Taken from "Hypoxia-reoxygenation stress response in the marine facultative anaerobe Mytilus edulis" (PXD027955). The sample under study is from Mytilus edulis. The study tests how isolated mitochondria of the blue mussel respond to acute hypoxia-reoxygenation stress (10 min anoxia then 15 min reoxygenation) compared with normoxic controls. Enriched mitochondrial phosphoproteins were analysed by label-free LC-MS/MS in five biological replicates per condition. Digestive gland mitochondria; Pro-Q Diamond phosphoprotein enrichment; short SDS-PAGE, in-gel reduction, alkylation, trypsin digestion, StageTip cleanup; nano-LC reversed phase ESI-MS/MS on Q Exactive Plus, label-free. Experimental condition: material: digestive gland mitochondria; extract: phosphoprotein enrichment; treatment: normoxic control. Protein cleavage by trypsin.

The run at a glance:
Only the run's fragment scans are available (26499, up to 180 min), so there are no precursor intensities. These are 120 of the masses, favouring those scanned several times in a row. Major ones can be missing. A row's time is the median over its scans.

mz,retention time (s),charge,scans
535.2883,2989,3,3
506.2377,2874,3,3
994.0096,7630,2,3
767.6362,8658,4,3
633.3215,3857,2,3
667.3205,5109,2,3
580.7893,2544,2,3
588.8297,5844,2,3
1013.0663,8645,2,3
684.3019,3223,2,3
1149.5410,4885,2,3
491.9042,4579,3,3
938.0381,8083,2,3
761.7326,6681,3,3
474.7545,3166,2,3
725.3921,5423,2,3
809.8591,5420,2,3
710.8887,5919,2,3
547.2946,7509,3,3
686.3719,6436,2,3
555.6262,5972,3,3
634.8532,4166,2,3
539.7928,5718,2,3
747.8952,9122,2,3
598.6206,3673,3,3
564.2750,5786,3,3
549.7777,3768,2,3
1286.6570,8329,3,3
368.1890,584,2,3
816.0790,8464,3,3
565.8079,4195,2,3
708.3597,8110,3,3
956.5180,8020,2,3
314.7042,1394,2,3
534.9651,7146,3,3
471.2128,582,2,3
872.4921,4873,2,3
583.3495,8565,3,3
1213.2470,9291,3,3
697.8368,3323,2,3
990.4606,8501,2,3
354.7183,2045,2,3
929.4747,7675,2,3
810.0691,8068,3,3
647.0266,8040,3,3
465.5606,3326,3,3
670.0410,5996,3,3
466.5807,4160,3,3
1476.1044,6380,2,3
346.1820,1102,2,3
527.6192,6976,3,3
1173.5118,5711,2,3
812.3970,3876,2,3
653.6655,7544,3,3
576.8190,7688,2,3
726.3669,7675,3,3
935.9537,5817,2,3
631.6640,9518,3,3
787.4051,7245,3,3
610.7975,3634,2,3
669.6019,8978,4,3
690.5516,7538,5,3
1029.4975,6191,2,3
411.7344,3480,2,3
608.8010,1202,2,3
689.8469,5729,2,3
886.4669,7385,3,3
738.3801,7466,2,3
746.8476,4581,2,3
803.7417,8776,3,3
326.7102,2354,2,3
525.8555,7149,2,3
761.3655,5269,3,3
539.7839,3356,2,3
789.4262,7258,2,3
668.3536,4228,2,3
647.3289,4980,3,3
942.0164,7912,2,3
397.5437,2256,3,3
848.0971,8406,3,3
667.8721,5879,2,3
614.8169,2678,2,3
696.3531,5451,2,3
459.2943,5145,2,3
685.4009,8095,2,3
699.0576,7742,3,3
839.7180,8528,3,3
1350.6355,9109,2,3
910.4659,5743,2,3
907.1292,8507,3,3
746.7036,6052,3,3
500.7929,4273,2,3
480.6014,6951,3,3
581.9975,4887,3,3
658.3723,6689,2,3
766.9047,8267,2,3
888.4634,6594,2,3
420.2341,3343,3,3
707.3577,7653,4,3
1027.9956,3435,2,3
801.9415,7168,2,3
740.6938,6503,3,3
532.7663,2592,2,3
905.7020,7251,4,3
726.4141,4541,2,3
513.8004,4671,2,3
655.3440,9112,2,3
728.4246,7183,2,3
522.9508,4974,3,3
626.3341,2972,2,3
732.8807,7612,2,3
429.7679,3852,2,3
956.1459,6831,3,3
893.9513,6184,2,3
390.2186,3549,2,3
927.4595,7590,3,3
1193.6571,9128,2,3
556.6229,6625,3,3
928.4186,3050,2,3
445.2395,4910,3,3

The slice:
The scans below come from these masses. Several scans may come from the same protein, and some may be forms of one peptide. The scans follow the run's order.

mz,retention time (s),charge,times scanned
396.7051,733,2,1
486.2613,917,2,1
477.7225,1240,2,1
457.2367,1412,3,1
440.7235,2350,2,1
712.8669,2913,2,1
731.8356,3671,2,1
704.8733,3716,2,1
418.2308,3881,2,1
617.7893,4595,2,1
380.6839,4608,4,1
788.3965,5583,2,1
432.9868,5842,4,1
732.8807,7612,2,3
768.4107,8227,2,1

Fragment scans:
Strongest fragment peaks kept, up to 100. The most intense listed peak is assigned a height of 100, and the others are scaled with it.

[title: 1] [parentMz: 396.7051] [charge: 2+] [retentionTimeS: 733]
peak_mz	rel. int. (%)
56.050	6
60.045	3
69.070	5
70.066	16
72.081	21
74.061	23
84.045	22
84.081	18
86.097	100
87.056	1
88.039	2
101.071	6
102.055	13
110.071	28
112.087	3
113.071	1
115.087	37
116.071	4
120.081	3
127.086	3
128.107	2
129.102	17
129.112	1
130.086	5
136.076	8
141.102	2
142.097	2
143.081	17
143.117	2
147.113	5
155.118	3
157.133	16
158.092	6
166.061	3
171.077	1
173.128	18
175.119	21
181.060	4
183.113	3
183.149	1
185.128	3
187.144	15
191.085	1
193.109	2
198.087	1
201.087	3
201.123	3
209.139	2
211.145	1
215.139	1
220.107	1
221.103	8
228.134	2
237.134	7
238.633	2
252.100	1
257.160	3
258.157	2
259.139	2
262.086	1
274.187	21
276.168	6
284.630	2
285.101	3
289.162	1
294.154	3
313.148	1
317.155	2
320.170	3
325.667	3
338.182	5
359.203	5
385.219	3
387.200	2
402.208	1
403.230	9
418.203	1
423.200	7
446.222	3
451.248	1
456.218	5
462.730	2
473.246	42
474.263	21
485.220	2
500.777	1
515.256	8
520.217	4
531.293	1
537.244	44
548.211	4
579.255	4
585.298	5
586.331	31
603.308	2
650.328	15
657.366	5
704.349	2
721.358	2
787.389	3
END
Assigned peaks: 74.061 -> imm. T | 86.097 -> imm. L/I | 87.056 -> imm. N | 112.087 -> imm. R-NH3 | 115.087 -> a2 | 129.112 -> imm. R | 143.081 -> b2 | 158.092 -> y1-NH3 | 175.119 -> y1 | 258.157 -> y2-H2O | 259.139 -> y2-NH3 | 276.168 -> y2 | 317.155 -> y5-NH3++ | 325.667 -> y5++ | 359.203 -> y3-CH4SO | 423.200 -> y3 | 473.246 -> y4-CH4SO | 520.217 -> y4-NH3 | 537.244 -> y4 | 586.331 -> y5-CH4SO | 650.328 -> y5 | 657.366 -> y6-CH4SO
Interpretation: AAINM(+15.99)TR
How sure: confident

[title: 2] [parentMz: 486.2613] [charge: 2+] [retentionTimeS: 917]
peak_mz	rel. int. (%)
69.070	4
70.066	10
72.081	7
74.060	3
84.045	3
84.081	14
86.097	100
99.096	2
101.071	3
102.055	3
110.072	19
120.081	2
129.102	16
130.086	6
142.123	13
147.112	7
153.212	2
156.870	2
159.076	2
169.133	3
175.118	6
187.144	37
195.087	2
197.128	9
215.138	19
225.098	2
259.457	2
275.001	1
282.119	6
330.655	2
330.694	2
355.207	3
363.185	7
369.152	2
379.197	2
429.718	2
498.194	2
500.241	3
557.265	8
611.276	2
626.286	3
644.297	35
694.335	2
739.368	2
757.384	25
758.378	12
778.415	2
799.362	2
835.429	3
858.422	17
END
Assigned peaks: 74.060 -> imm. T | 84.045 -> imm. E-H2O | 84.081 -> imm. K-NH3 | 86.097 -> imm. L/I | 102.055 -> imm. E | 110.072 -> imm. H | 129.102 -> y1-H2O | 130.086 -> y1-NH3 | 147.112 -> y1 | 187.144 -> a2 | 197.128 -> b2-H2O | 215.138 -> b2 | 225.098 -> int HS | 379.197 -> y7++ | 429.718 -> y8++ | 626.286 -> y6-H2O | 644.297 -> y6 | 739.368 -> y7-H2O | 757.384 -> y7 | 858.422 -> y8
Interpretation: ITLHSEGSK
How sure: leaning

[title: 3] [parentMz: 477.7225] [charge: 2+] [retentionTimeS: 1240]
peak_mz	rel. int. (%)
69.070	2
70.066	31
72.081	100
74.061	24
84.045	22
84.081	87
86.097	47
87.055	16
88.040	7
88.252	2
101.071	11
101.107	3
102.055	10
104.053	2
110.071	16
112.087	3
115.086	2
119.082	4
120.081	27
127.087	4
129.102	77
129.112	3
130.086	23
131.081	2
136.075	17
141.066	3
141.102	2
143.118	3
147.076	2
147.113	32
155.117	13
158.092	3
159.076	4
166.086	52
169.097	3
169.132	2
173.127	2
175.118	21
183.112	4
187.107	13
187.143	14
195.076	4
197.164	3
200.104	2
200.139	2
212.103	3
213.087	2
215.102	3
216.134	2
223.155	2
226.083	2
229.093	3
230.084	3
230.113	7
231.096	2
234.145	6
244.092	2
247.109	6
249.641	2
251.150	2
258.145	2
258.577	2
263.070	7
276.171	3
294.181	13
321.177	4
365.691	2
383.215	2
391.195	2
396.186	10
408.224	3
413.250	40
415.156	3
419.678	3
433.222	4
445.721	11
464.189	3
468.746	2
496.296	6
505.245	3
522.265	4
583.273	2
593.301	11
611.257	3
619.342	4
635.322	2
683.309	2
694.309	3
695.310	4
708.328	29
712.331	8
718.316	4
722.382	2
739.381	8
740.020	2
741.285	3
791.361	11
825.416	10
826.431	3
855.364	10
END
Assigned peaks: 72.081 -> imm. V | 84.081 -> imm. K-NH3 | 87.055 -> imm. N | 88.040 -> imm. D | 101.107 -> imm. K | 104.053 -> imm. M | 120.081 -> imm. F | 129.102 -> y1-H2O | 130.086 -> y1-NH3 | 147.113 -> y1 | 183.112 -> b2-CH4SO | 247.109 -> b2 | 276.171 -> y2-H2O | 294.181 -> y2 | 391.195 -> y3-NH3 | 408.224 -> y3 | 415.156 -> int DANN | 419.678 -> y7-NH3++ | 445.721 -> prec-CH4SO++ | 505.245 -> y4-NH3 | 522.265 -> y4 | 593.301 -> y5 | 708.328 -> y6 | 791.361 -> y7-CH4SO | 855.364 -> y7
Interpretation: VM(+15.99)DANNFK
How sure: confident

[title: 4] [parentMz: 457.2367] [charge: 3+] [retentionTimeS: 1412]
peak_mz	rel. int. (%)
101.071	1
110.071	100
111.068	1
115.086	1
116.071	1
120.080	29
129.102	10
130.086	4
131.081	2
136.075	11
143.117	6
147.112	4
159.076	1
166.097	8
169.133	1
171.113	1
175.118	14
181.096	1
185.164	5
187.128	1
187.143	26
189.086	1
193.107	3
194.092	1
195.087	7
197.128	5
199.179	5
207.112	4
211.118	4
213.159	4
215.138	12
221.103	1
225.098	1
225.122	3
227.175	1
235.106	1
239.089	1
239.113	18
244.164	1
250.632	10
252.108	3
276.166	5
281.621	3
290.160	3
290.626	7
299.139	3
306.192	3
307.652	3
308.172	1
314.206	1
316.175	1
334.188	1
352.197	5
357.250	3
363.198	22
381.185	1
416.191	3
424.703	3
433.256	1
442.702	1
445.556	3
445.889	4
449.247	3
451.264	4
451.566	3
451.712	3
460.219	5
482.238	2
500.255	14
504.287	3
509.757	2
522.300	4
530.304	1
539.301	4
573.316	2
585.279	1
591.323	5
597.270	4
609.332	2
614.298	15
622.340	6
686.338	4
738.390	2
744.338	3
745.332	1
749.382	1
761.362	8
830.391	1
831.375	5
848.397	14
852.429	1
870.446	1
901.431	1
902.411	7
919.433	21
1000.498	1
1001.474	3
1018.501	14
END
Assigned peaks: 110.071 -> imm. H | 120.080 -> imm. F | 131.081 -> int AS-CO | 143.117 -> int VA-CO | 159.076 -> int AS | 171.113 -> int VA | 175.118 -> y1 | 185.164 -> int IV-CO | 187.143 -> int TI-CO | 189.086 -> int ST | 197.128 -> int TI-H2O | 207.112 -> int SF-CO | 211.118 -> a2 | 213.159 -> int IV | 215.138 -> int TI | 221.103 -> b2-H2O | 225.098 -> int HS | 235.106 -> int SF | 239.113 -> b2 | 250.632 -> y4++ | 252.108 -> int NH | 276.166 -> y2 | 299.139 -> y5-NH3++ | 307.652 -> y5++ | 314.206 -> int TIV | 334.188 -> b3-H2O | 352.197 -> b3 | 363.198 -> y3 | 381.185 -> y6++ | 416.191 -> y7-NH3++ | 424.703 -> y7++ | 433.256 -> b4-H2O | 451.264 -> b4 | 451.712 -> y8-NH3++ | 460.219 -> y8++ | 500.255 -> y4 | 504.287 -> b5-H2O | 509.757 -> y9++ | 522.300 -> b5 | 591.323 -> b6-H2O | 597.270 -> y5-NH3 | 609.332 -> b6 | 614.298 -> y5 | 738.390 -> b7-H2O | 744.338 -> y6-NH3 | 761.362 -> y6 | 830.391 -> y7-H2O | 831.375 -> y7-NH3 | 848.397 -> y7 | 852.429 -> b8-H2O | 870.446 -> b8 | 901.431 -> y8-H2O | 902.411 -> y8-NH3 | 919.433 -> y8 | 1000.498 -> y9-H2O | 1001.474 -> y9-NH3 | 1018.501 -> y9
Interpretation: HTIVASFNHSTR
How sure: confident

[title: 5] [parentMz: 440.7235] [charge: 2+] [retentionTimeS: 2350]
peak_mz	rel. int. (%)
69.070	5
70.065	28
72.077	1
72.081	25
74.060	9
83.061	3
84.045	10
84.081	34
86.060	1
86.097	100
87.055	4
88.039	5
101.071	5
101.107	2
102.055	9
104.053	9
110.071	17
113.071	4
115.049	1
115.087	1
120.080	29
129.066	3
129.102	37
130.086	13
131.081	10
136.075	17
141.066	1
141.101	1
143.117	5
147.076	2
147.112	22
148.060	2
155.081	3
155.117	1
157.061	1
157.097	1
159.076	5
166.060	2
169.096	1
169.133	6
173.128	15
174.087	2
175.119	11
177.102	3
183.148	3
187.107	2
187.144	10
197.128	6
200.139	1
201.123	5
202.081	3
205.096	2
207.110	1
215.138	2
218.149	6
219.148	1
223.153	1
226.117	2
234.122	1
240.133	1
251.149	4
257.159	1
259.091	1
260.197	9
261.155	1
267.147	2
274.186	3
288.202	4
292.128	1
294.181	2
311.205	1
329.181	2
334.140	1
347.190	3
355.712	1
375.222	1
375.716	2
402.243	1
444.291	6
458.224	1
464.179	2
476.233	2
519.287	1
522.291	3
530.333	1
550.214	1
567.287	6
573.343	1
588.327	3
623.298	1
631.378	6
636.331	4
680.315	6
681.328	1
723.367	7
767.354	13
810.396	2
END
Assigned peaks: 84.045 -> imm. E-H2O | 84.081 -> imm. K-NH3 | 86.097 -> imm. L/I | 101.107 -> imm. K | 102.055 -> imm. E | 120.080 -> imm. F | 129.102 -> y1-H2O | 130.086 -> y1-NH3 | 147.112 -> y1 | 173.128 -> a2 | 200.139 -> y2-H2O | 201.123 -> b2 | 218.149 -> y2 | 240.133 -> b3-H2O | 292.128 -> int SGF | 329.181 -> y3-H2O | 334.140 -> int GFE | 347.190 -> y3 | 458.224 -> y4-H2O | 476.233 -> y4 | 623.298 -> y5 | 680.315 -> y6 | 767.354 -> y7
Interpretation: ISGFEEAK
How sure: confident

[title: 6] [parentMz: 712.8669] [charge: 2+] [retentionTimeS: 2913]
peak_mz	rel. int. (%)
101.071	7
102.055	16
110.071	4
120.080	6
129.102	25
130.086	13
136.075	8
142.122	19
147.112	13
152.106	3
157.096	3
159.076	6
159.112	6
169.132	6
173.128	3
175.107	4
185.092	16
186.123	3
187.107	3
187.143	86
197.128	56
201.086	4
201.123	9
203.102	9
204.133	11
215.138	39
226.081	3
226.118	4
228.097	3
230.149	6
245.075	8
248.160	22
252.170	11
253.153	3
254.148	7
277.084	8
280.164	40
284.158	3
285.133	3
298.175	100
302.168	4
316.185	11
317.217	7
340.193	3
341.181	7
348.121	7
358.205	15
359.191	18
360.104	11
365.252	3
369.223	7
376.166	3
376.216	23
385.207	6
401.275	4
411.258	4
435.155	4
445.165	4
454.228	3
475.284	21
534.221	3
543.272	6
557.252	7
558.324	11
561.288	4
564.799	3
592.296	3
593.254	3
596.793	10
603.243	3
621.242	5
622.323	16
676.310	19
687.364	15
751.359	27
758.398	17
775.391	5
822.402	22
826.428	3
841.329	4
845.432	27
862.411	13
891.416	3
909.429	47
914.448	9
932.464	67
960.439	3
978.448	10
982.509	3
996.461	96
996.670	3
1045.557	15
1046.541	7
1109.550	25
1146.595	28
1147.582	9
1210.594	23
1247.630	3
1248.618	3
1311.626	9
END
Assigned peaks: 101.071 -> imm. Q | 102.055 -> imm. E | 129.102 -> y1-H2O | 130.086 -> y1-NH3 | 147.112 -> y1 | 159.076 -> int SA | 173.128 -> int LS-CO | 175.107 -> int TT-CO | 185.092 -> int TT-H2O | 187.143 -> a2 | 197.128 -> b2-H2O | 201.086 -> int AE | 201.123 -> int LS | 203.102 -> int TT | 215.138 -> b2 | 230.149 -> y2-H2O | 248.160 -> y2 | 277.084 -> int EM(+15.99) | 284.158 -> int TLS-H2O | 298.175 -> b3-H2O | 302.168 -> int TLS | 316.185 -> b3 | 348.121 -> int AEM(+15.99) | 358.205 -> y3-H2O | 359.191 -> y3-NH3 | 376.216 -> y3 | 411.258 -> b4-H2O | 435.155 -> int SAEM(+15.99) | 475.284 -> y4 | 558.324 -> y5-CH4SO | 596.793 -> y11-H2O++ | 622.323 -> y5 | 687.364 -> y6-CH4SO | 751.359 -> y6 | 758.398 -> y7-CH4SO | 822.402 -> y7 | 845.432 -> y8-CH4SO | 891.416 -> y8-H2O | 909.429 -> y8 | 932.464 -> y9-CH4SO | 978.448 -> y9-H2O | 996.461 -> y9 | 1109.550 -> y10 | 1146.595 -> y11-CH4SO | 1210.594 -> y11 | 1311.626 -> y12
Interpretation: ITTLSSAEM(+15.99)VQTK
How sure: confident

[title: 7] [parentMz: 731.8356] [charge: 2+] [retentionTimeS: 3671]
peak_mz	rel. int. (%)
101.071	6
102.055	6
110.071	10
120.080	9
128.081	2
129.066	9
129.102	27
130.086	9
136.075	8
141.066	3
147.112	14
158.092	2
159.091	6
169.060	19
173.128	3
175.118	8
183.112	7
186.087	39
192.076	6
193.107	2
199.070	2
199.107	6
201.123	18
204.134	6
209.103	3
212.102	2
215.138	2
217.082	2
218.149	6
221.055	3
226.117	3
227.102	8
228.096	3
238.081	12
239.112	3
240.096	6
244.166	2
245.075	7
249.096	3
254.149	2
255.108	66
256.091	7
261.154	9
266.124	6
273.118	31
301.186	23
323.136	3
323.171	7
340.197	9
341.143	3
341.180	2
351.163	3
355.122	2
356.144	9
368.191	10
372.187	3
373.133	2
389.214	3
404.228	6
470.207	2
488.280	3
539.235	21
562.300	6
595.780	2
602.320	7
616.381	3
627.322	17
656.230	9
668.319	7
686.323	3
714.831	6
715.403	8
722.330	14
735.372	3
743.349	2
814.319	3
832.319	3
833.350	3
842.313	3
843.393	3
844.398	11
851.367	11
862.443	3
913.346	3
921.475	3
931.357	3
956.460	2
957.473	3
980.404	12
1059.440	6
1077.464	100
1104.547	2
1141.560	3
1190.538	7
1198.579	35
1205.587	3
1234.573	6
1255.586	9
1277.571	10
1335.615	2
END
Assigned peaks: 101.071 -> imm. Q | 102.055 -> imm. E | 129.102 -> y1-H2O | 130.086 -> y1-NH3 | 147.112 -> y1 | 158.092 -> a2 | 159.091 -> imm. W | 169.060 -> b2-NH3 | 186.087 -> b2 | 199.107 -> int PE-CO | 201.123 -> y2-NH3 | 218.149 -> y2 | 227.102 -> int PE | 255.108 -> b3-H2O | 256.091 -> b3-NH3 | 273.118 -> b3 | 356.144 -> int PEE | 368.191 -> b4-H2O | 404.228 -> y3 | 539.235 -> y9++ | 562.300 -> y5 | 595.780 -> y10++ | 722.330 -> y6 | 833.350 -> y7-H2O | 851.367 -> y7 | 980.404 -> y8 | 1059.440 -> b10 | 1077.464 -> y9 | 1190.538 -> y10 | 1277.571 -> y11
Interpretation: GQSLPEEC(+57.02)GTWAK
How sure: confident

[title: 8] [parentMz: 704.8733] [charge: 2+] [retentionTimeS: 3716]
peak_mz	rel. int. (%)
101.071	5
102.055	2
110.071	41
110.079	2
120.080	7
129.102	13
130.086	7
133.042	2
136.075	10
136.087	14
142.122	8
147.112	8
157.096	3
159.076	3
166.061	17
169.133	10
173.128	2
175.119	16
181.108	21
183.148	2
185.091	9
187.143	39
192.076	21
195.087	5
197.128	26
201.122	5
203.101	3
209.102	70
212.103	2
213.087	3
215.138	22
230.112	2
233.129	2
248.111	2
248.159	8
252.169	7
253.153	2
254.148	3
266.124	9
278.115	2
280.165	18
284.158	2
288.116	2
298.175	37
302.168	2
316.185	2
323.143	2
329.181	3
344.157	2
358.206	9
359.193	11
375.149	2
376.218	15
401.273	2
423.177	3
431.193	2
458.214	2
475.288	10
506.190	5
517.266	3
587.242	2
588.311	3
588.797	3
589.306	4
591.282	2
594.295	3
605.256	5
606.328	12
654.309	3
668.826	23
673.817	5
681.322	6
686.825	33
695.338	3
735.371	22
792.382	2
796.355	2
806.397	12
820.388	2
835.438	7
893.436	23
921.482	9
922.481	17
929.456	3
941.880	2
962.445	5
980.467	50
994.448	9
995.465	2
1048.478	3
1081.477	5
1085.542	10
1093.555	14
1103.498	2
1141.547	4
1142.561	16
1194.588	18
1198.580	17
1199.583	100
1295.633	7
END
Relative to scan 6, the neutral mass is about 15.99 Da lighter. The peaks in common include that scan's b2, b3, y1, y2, y3 and y4. Moved by the same mass: scan 6's y5 to 606.328, y6 to 735.371, y7 to 806.397, y8 to 893.436, y9 to 980.467.
Assigned peaks: 101.071 -> imm. Q | 102.055 -> imm. E | 129.102 -> y1-H2O | 130.086 -> y1-NH3 | 147.112 -> y1 | 187.143 -> a2 | 197.128 -> b2-H2O | 215.138 -> b2 | 248.159 -> y2 | 284.158 -> int TLS-H2O | 288.116 -> int SAE | 298.175 -> b3-H2O | 302.168 -> int TLS | 316.185 -> b3 | 329.181 -> int VQT | 358.206 -> y3-H2O | 359.193 -> y3-NH3 | 375.149 -> int SSAE | 376.218 -> y3 | 431.193 -> int AEMV | 475.288 -> y4 | 588.311 -> y5-H2O | 588.797 -> y11-H2O++ | 589.306 -> y5-NH3 | 606.328 -> y5 | 735.371 -> y6 | 806.397 -> y7 | 893.436 -> y8 | 962.445 -> y9-H2O | 980.467 -> y9 | 1093.555 -> y10 | 1194.588 -> y11 | 1295.633 -> y12
Interpretation: ITTLSSAEMVQTK
How sure: confident

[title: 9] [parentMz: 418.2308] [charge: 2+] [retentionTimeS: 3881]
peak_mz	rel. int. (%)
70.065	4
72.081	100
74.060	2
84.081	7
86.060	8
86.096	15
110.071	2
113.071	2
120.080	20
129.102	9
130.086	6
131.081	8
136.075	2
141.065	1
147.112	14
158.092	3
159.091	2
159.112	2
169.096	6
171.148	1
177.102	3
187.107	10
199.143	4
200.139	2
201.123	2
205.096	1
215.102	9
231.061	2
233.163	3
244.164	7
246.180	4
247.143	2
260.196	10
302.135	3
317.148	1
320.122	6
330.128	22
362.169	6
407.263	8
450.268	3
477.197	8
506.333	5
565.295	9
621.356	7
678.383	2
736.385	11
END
Assigned peaks: 72.081 -> imm. V | 84.081 -> imm. K-NH3 | 86.096 -> imm. L/I | 120.080 -> imm. F | 129.102 -> y1-H2O | 130.086 -> y1-NH3 | 147.112 -> y1 | 187.107 -> a2 | 215.102 -> b2 | 231.061 -> int DD | 247.143 -> int VF | 260.196 -> y2 | 302.135 -> a3 | 330.128 -> b3 | 362.169 -> int DVF | 407.263 -> y3 | 477.197 -> int DDVF | 506.333 -> y4 | 621.356 -> y5 | 736.385 -> y6
Interpretation: VDDVFIK
How sure: confident

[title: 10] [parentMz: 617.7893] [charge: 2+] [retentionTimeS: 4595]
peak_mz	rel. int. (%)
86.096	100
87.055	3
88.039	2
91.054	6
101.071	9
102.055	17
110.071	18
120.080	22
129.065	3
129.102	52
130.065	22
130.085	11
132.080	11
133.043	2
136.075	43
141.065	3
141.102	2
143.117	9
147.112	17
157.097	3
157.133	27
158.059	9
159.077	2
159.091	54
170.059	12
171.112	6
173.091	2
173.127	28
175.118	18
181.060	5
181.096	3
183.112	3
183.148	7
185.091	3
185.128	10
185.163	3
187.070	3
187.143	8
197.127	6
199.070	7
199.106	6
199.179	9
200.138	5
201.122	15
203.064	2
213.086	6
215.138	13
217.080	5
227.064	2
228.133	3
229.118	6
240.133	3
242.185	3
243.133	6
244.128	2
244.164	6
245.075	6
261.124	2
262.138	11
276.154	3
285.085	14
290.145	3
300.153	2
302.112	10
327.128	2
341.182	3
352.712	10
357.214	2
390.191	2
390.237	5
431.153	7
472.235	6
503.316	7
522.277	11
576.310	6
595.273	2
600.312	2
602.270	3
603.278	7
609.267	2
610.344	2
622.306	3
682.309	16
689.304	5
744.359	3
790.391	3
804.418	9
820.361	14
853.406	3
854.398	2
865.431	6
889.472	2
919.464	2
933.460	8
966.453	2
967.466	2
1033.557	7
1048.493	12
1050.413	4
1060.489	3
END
Assigned peaks: 86.096 -> imm. L/I | 88.039 -> imm. D | 102.055 -> imm. E | 129.102 -> y1-H2O | 130.085 -> y1-NH3 | 147.112 -> y1 | 159.091 -> imm. W | 244.128 -> y2-H2O | 262.138 -> y2 | 302.112 -> b2 | 390.237 -> y3 | 431.153 -> b3 | 472.235 -> int DLKD | 503.316 -> y4 | 804.418 -> y6 | 933.460 -> y7 | 1048.493 -> y8
Interpretation: WDEWDLKDK
How sure: confident

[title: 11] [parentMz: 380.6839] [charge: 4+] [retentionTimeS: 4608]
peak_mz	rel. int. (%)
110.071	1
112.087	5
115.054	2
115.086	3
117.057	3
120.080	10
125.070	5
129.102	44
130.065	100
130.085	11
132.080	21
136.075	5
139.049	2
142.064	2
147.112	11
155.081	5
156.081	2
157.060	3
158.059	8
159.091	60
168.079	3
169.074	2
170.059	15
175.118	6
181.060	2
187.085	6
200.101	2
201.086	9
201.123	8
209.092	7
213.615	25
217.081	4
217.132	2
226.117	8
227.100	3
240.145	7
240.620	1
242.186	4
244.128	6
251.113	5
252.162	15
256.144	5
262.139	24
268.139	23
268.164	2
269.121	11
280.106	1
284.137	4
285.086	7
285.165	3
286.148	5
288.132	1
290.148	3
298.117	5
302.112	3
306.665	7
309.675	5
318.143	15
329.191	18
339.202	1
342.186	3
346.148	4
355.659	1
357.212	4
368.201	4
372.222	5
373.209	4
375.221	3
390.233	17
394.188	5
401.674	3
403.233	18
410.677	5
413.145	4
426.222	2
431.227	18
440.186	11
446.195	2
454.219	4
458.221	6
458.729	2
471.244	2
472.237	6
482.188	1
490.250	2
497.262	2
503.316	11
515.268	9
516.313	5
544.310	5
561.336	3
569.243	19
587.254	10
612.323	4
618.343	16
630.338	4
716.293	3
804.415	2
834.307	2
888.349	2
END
Relative to scan 10, the neutral mass is about 285.14 Da heavier. Recurring here: that scan's y1, y2, y3, y4 and y6. Shifted by that mass: scan 10's b2 to 587.254 (b4 here), b3 to 716.293 (b5 here).
Assigned peaks: 112.087 -> imm. R-NH3 | 129.102 -> y1-H2O | 130.085 -> y1-NH3 | 147.112 -> y1 | 159.091 -> imm. W | 244.128 -> y2-H2O | 252.162 -> y4++ | 262.139 -> y2 | 268.139 -> b2-H2O | 269.121 -> b2-NH3 | 286.148 -> b2 | 309.675 -> y5++ | 357.212 -> int DLK | 372.222 -> y3-H2O | 373.209 -> y3-NH3 | 390.233 -> y3 | 454.219 -> b3-H2O | 472.237 -> int DLKD | 503.316 -> y4 | 569.243 -> b4-H2O | 587.254 -> b4 | 618.343 -> y5 | 716.293 -> b5 | 804.415 -> y6
Interpretation: ERWDEWDLKDK
How sure: confident

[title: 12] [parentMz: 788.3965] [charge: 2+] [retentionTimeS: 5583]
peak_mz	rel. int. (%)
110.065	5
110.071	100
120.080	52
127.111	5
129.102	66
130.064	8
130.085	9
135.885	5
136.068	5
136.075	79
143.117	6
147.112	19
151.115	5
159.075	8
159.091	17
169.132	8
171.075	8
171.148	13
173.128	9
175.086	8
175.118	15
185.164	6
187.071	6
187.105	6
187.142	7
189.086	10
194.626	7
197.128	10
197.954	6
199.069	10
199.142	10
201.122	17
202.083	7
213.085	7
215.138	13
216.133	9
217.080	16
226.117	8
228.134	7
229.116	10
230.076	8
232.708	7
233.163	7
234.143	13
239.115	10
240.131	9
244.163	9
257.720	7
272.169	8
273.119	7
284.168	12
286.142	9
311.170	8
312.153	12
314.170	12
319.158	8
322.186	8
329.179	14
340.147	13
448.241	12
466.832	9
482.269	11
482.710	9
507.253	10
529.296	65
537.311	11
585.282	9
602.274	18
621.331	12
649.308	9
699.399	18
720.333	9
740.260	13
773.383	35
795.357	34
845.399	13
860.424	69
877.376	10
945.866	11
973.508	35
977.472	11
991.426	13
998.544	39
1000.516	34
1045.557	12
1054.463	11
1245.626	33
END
Assigned peaks: 110.071 -> imm. H | 120.080 -> imm. F | 129.102 -> y1-H2O | 130.085 -> y1-NH3 | 147.112 -> y1 | 189.086 -> a2 | 199.069 -> b2-H2O | 217.080 -> b2 | 273.119 -> int SNA | 284.168 -> y2 | 312.153 -> b3-H2O | 329.179 -> int ALSG | 482.269 -> y4 | 602.274 -> b6 | 773.383 -> y7 | 860.424 -> y8 | 973.508 -> y9 | 1245.626 -> y12
Interpretation: DTLSNALSGFSPTHK at M+1
How sure: confident

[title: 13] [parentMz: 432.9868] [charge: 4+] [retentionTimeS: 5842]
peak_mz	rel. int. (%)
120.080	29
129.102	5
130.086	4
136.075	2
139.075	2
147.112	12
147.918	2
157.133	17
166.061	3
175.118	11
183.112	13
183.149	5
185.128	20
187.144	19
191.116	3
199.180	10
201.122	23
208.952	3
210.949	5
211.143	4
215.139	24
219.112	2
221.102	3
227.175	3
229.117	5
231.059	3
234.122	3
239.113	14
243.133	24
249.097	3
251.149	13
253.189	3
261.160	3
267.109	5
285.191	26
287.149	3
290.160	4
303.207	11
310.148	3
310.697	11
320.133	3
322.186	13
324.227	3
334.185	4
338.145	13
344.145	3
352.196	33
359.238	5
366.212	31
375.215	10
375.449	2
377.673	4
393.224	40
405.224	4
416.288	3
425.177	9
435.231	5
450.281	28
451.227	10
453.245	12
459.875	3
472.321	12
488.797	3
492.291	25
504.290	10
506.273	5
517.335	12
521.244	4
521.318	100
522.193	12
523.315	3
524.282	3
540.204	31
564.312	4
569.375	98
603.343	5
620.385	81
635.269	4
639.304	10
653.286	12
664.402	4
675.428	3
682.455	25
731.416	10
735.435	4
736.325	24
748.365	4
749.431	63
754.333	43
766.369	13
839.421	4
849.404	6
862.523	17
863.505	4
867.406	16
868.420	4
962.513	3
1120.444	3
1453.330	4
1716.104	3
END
Assigned peaks: 120.080 -> imm. F | 129.102 -> y1-H2O | 130.086 -> y1-NH3 | 147.112 -> y1 | 187.144 -> a2 | 191.116 -> int AF-CO | 199.180 -> int LL-CO | 201.122 -> int DL-CO | 215.139 -> b2 | 219.112 -> int AF | 221.102 -> int HT-H2O | 227.175 -> int LL | 229.117 -> int DL | 231.059 -> int DD | 239.113 -> int HT | 243.133 -> int LE | 251.149 -> int IH | 261.160 -> y4++ | 310.148 -> int HTA | 310.697 -> y5++ | 334.185 -> b3-H2O | 344.145 -> int DDL | 352.196 -> b3 | 366.212 -> y6-H2O++ | 375.215 -> y6++ | 377.673 -> b7++ | 425.177 -> int HTAD | 435.231 -> b4-H2O | 450.281 -> y3 | 453.245 -> b4 | 504.290 -> y4-NH3 | 506.273 -> b5-H2O | 521.318 -> y4 | 524.282 -> b5 | 620.385 -> y5 | 639.304 -> b6 | 731.416 -> y6-H2O | 736.325 -> b7-H2O | 749.431 -> y6 | 754.333 -> b7 | 849.404 -> b8-H2O
Interpretation: TIHTADDLLEVAFRK
How sure: confident
Further peaks fit a co-eluting peptide: ALLPLLAR/2 at m/z 433.79, with 175.118 -> y1 | 185.128 -> b2 | 359.238 -> y3 | 472.321 -> y4 | 569.375 -> y5 | 682.455 -> y6

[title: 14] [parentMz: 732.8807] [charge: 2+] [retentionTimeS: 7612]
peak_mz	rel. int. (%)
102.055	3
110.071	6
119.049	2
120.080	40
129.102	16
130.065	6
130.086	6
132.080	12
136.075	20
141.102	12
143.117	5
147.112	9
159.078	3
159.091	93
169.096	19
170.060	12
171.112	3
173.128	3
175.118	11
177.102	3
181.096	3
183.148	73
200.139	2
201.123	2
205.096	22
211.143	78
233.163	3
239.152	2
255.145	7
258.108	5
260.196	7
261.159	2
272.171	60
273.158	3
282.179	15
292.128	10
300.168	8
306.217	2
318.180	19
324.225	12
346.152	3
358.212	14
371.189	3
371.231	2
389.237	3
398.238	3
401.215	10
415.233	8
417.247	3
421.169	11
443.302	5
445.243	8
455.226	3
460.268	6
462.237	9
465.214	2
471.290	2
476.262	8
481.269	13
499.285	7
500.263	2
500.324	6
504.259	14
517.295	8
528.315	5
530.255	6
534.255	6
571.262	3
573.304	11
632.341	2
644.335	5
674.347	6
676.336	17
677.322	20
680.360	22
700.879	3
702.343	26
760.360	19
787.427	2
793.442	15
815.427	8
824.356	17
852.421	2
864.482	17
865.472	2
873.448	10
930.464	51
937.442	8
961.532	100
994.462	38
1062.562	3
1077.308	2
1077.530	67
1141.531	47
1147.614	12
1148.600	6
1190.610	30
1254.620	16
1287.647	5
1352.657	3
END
Assigned peaks: 102.055 -> imm. E | 120.080 -> imm. F | 175.118 -> y1 | 183.148 -> a2 | 211.143 -> b2 | 255.145 -> y2-NH3 | 272.171 -> y2 | 306.217 -> b3-H2O | 324.225 -> b3 | 358.212 -> int PLF | 401.215 -> y3 | 415.233 -> int PLFG | 443.302 -> a4 | 465.214 -> int FGLM(+15.99) | 471.290 -> b4 | 500.324 -> a5 | 528.315 -> b5 | 530.255 -> y4 | 644.335 -> y11-CH4SO++ | 676.336 -> y11++ | 677.322 -> y5 | 700.879 -> prec-CH4SO++ | 760.360 -> y6-CH4SO | 824.356 -> y6 | 873.448 -> y7-CH4SO | 930.464 -> y8-CH4SO | 937.442 -> y7 | 994.462 -> y8 | 1077.530 -> y9-CH4SO | 1141.531 -> y9 | 1190.610 -> y10-CH4SO | 1254.620 -> y10
Interpretation: LPLFGLM(+15.99)FEEPR
How sure: confident
Further peaks fit a co-eluting peptide: FGIWPAIYQEIK/2 at m/z 732.90, with 147.112 -> y1 | 205.096 -> b2 | 260.196 -> y2 | 318.180 -> b3 | 389.237 -> y3 | 504.259 -> b4 | 517.295 -> y4 | 680.360 -> y5 | 793.442 -> y6 | 864.482 -> y7 | 961.532 -> y8 | 1147.614 -> y9

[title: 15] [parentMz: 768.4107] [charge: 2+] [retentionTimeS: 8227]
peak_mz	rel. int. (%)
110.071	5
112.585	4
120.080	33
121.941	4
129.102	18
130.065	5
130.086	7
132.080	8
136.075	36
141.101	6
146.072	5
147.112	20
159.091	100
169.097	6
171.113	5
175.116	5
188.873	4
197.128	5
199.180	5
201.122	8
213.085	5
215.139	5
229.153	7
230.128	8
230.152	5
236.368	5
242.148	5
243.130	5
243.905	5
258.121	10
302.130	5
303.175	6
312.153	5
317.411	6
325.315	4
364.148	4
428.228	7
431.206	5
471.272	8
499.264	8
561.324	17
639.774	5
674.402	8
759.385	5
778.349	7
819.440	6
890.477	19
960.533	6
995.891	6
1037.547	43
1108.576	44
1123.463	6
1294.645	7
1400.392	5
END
Assigned peaks: 120.080 -> imm. F | 129.102 -> y1-H2O | 130.086 -> y1-NH3 | 147.112 -> y1 | 159.091 -> imm. W | 171.113 -> int GL | 197.128 -> int IT-H2O | 215.139 -> int IT | 230.128 -> int WA-CO | 242.148 -> b3 | 243.130 -> int EI | 258.121 -> int WA | 302.130 -> int TEA | 364.148 -> int FSE | 428.228 -> b4 | 471.272 -> a5 | 499.264 -> b5 | 561.324 -> y5 | 674.402 -> y6 | 759.385 -> prec-H2O++ | 890.477 -> y8 | 1037.547 -> y9 | 1108.576 -> y10 | 1294.645 -> y11
Interpretation: AGLWAFSEITEAIK
How sure: confident

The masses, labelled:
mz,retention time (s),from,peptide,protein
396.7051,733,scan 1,AAINM(+15.99)TR,EF-hand domain-containing protein (A0A8S3UAI9)
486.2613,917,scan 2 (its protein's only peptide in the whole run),ITLHSEGSK (uncertain),"non-specific serine/threonine protein kinase (A0A8S3R5R4), if the peptide is right (rests on one peptide)"
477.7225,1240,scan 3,VM(+15.99)DANNFK,EF-hand domain-containing protein (A0A8S3UAI9)
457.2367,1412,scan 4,HTIVASFNHSTR,EF-hand domain-containing protein (A0A8S3UAI9)
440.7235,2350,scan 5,ISGFEEAK,Serine/threonine-protein phosphatase (A0A8S3QTT1)
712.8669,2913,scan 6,ITTLSSAEM(+15.99)VQTK,EF-hand domain-containing protein (A0A8S3UAI9)
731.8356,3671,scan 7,GQSLPEEC(+57.02)GTWAK,EF-hand domain-containing protein (A0A8S3UAI9)
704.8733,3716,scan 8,ITTLSSAEMVQTK,EF-hand domain-containing protein (A0A8S3UAI9)
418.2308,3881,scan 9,VDDVFIK,EF-hand domain-containing protein (A0A8S3UAI9)
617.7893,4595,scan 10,WDEWDLKDK,EF-hand domain-containing protein (A0A8S3UAI9)
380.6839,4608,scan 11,ERWDEWDLKDK,EF-hand domain-containing protein (A0A8S3UAI9)
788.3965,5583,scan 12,DTLSNALSGFSPTHK at M+1,Serine/threonine-protein phosphatase (A0A8S3QTT1)
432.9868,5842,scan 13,TIHTADDLLEVAFRK,EF-hand domain-containing protein (A0A8S3UAI9)
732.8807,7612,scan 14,LPLFGLM(+15.99)FEEPR,EF-hand domain-containing protein (A0A8S3UAI9)
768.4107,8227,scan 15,AGLWAFSEITEAIK,EF-hand domain-containing protein (A0A8S3UAI9)

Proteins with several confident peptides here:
- Scans 1, 3, 4, 6, 7, 8, 9, 10, 11, 13, 14 and 15: 11 peptides of EF-hand domain-containing protein (MEDL_53384, A0A8S3UAI9). These scans cover residues 73-91, 101-114, 208-232, 237-244, 316-322, 366-378, 457-467 and 530-544 of its 558 residues.
- Scans 5 and 12: 2 peptides of Serine/threonine-protein phosphatase (MEDL_12477, A0A8S3QTT1). These scans cover residues 446-468 of its 491 residues.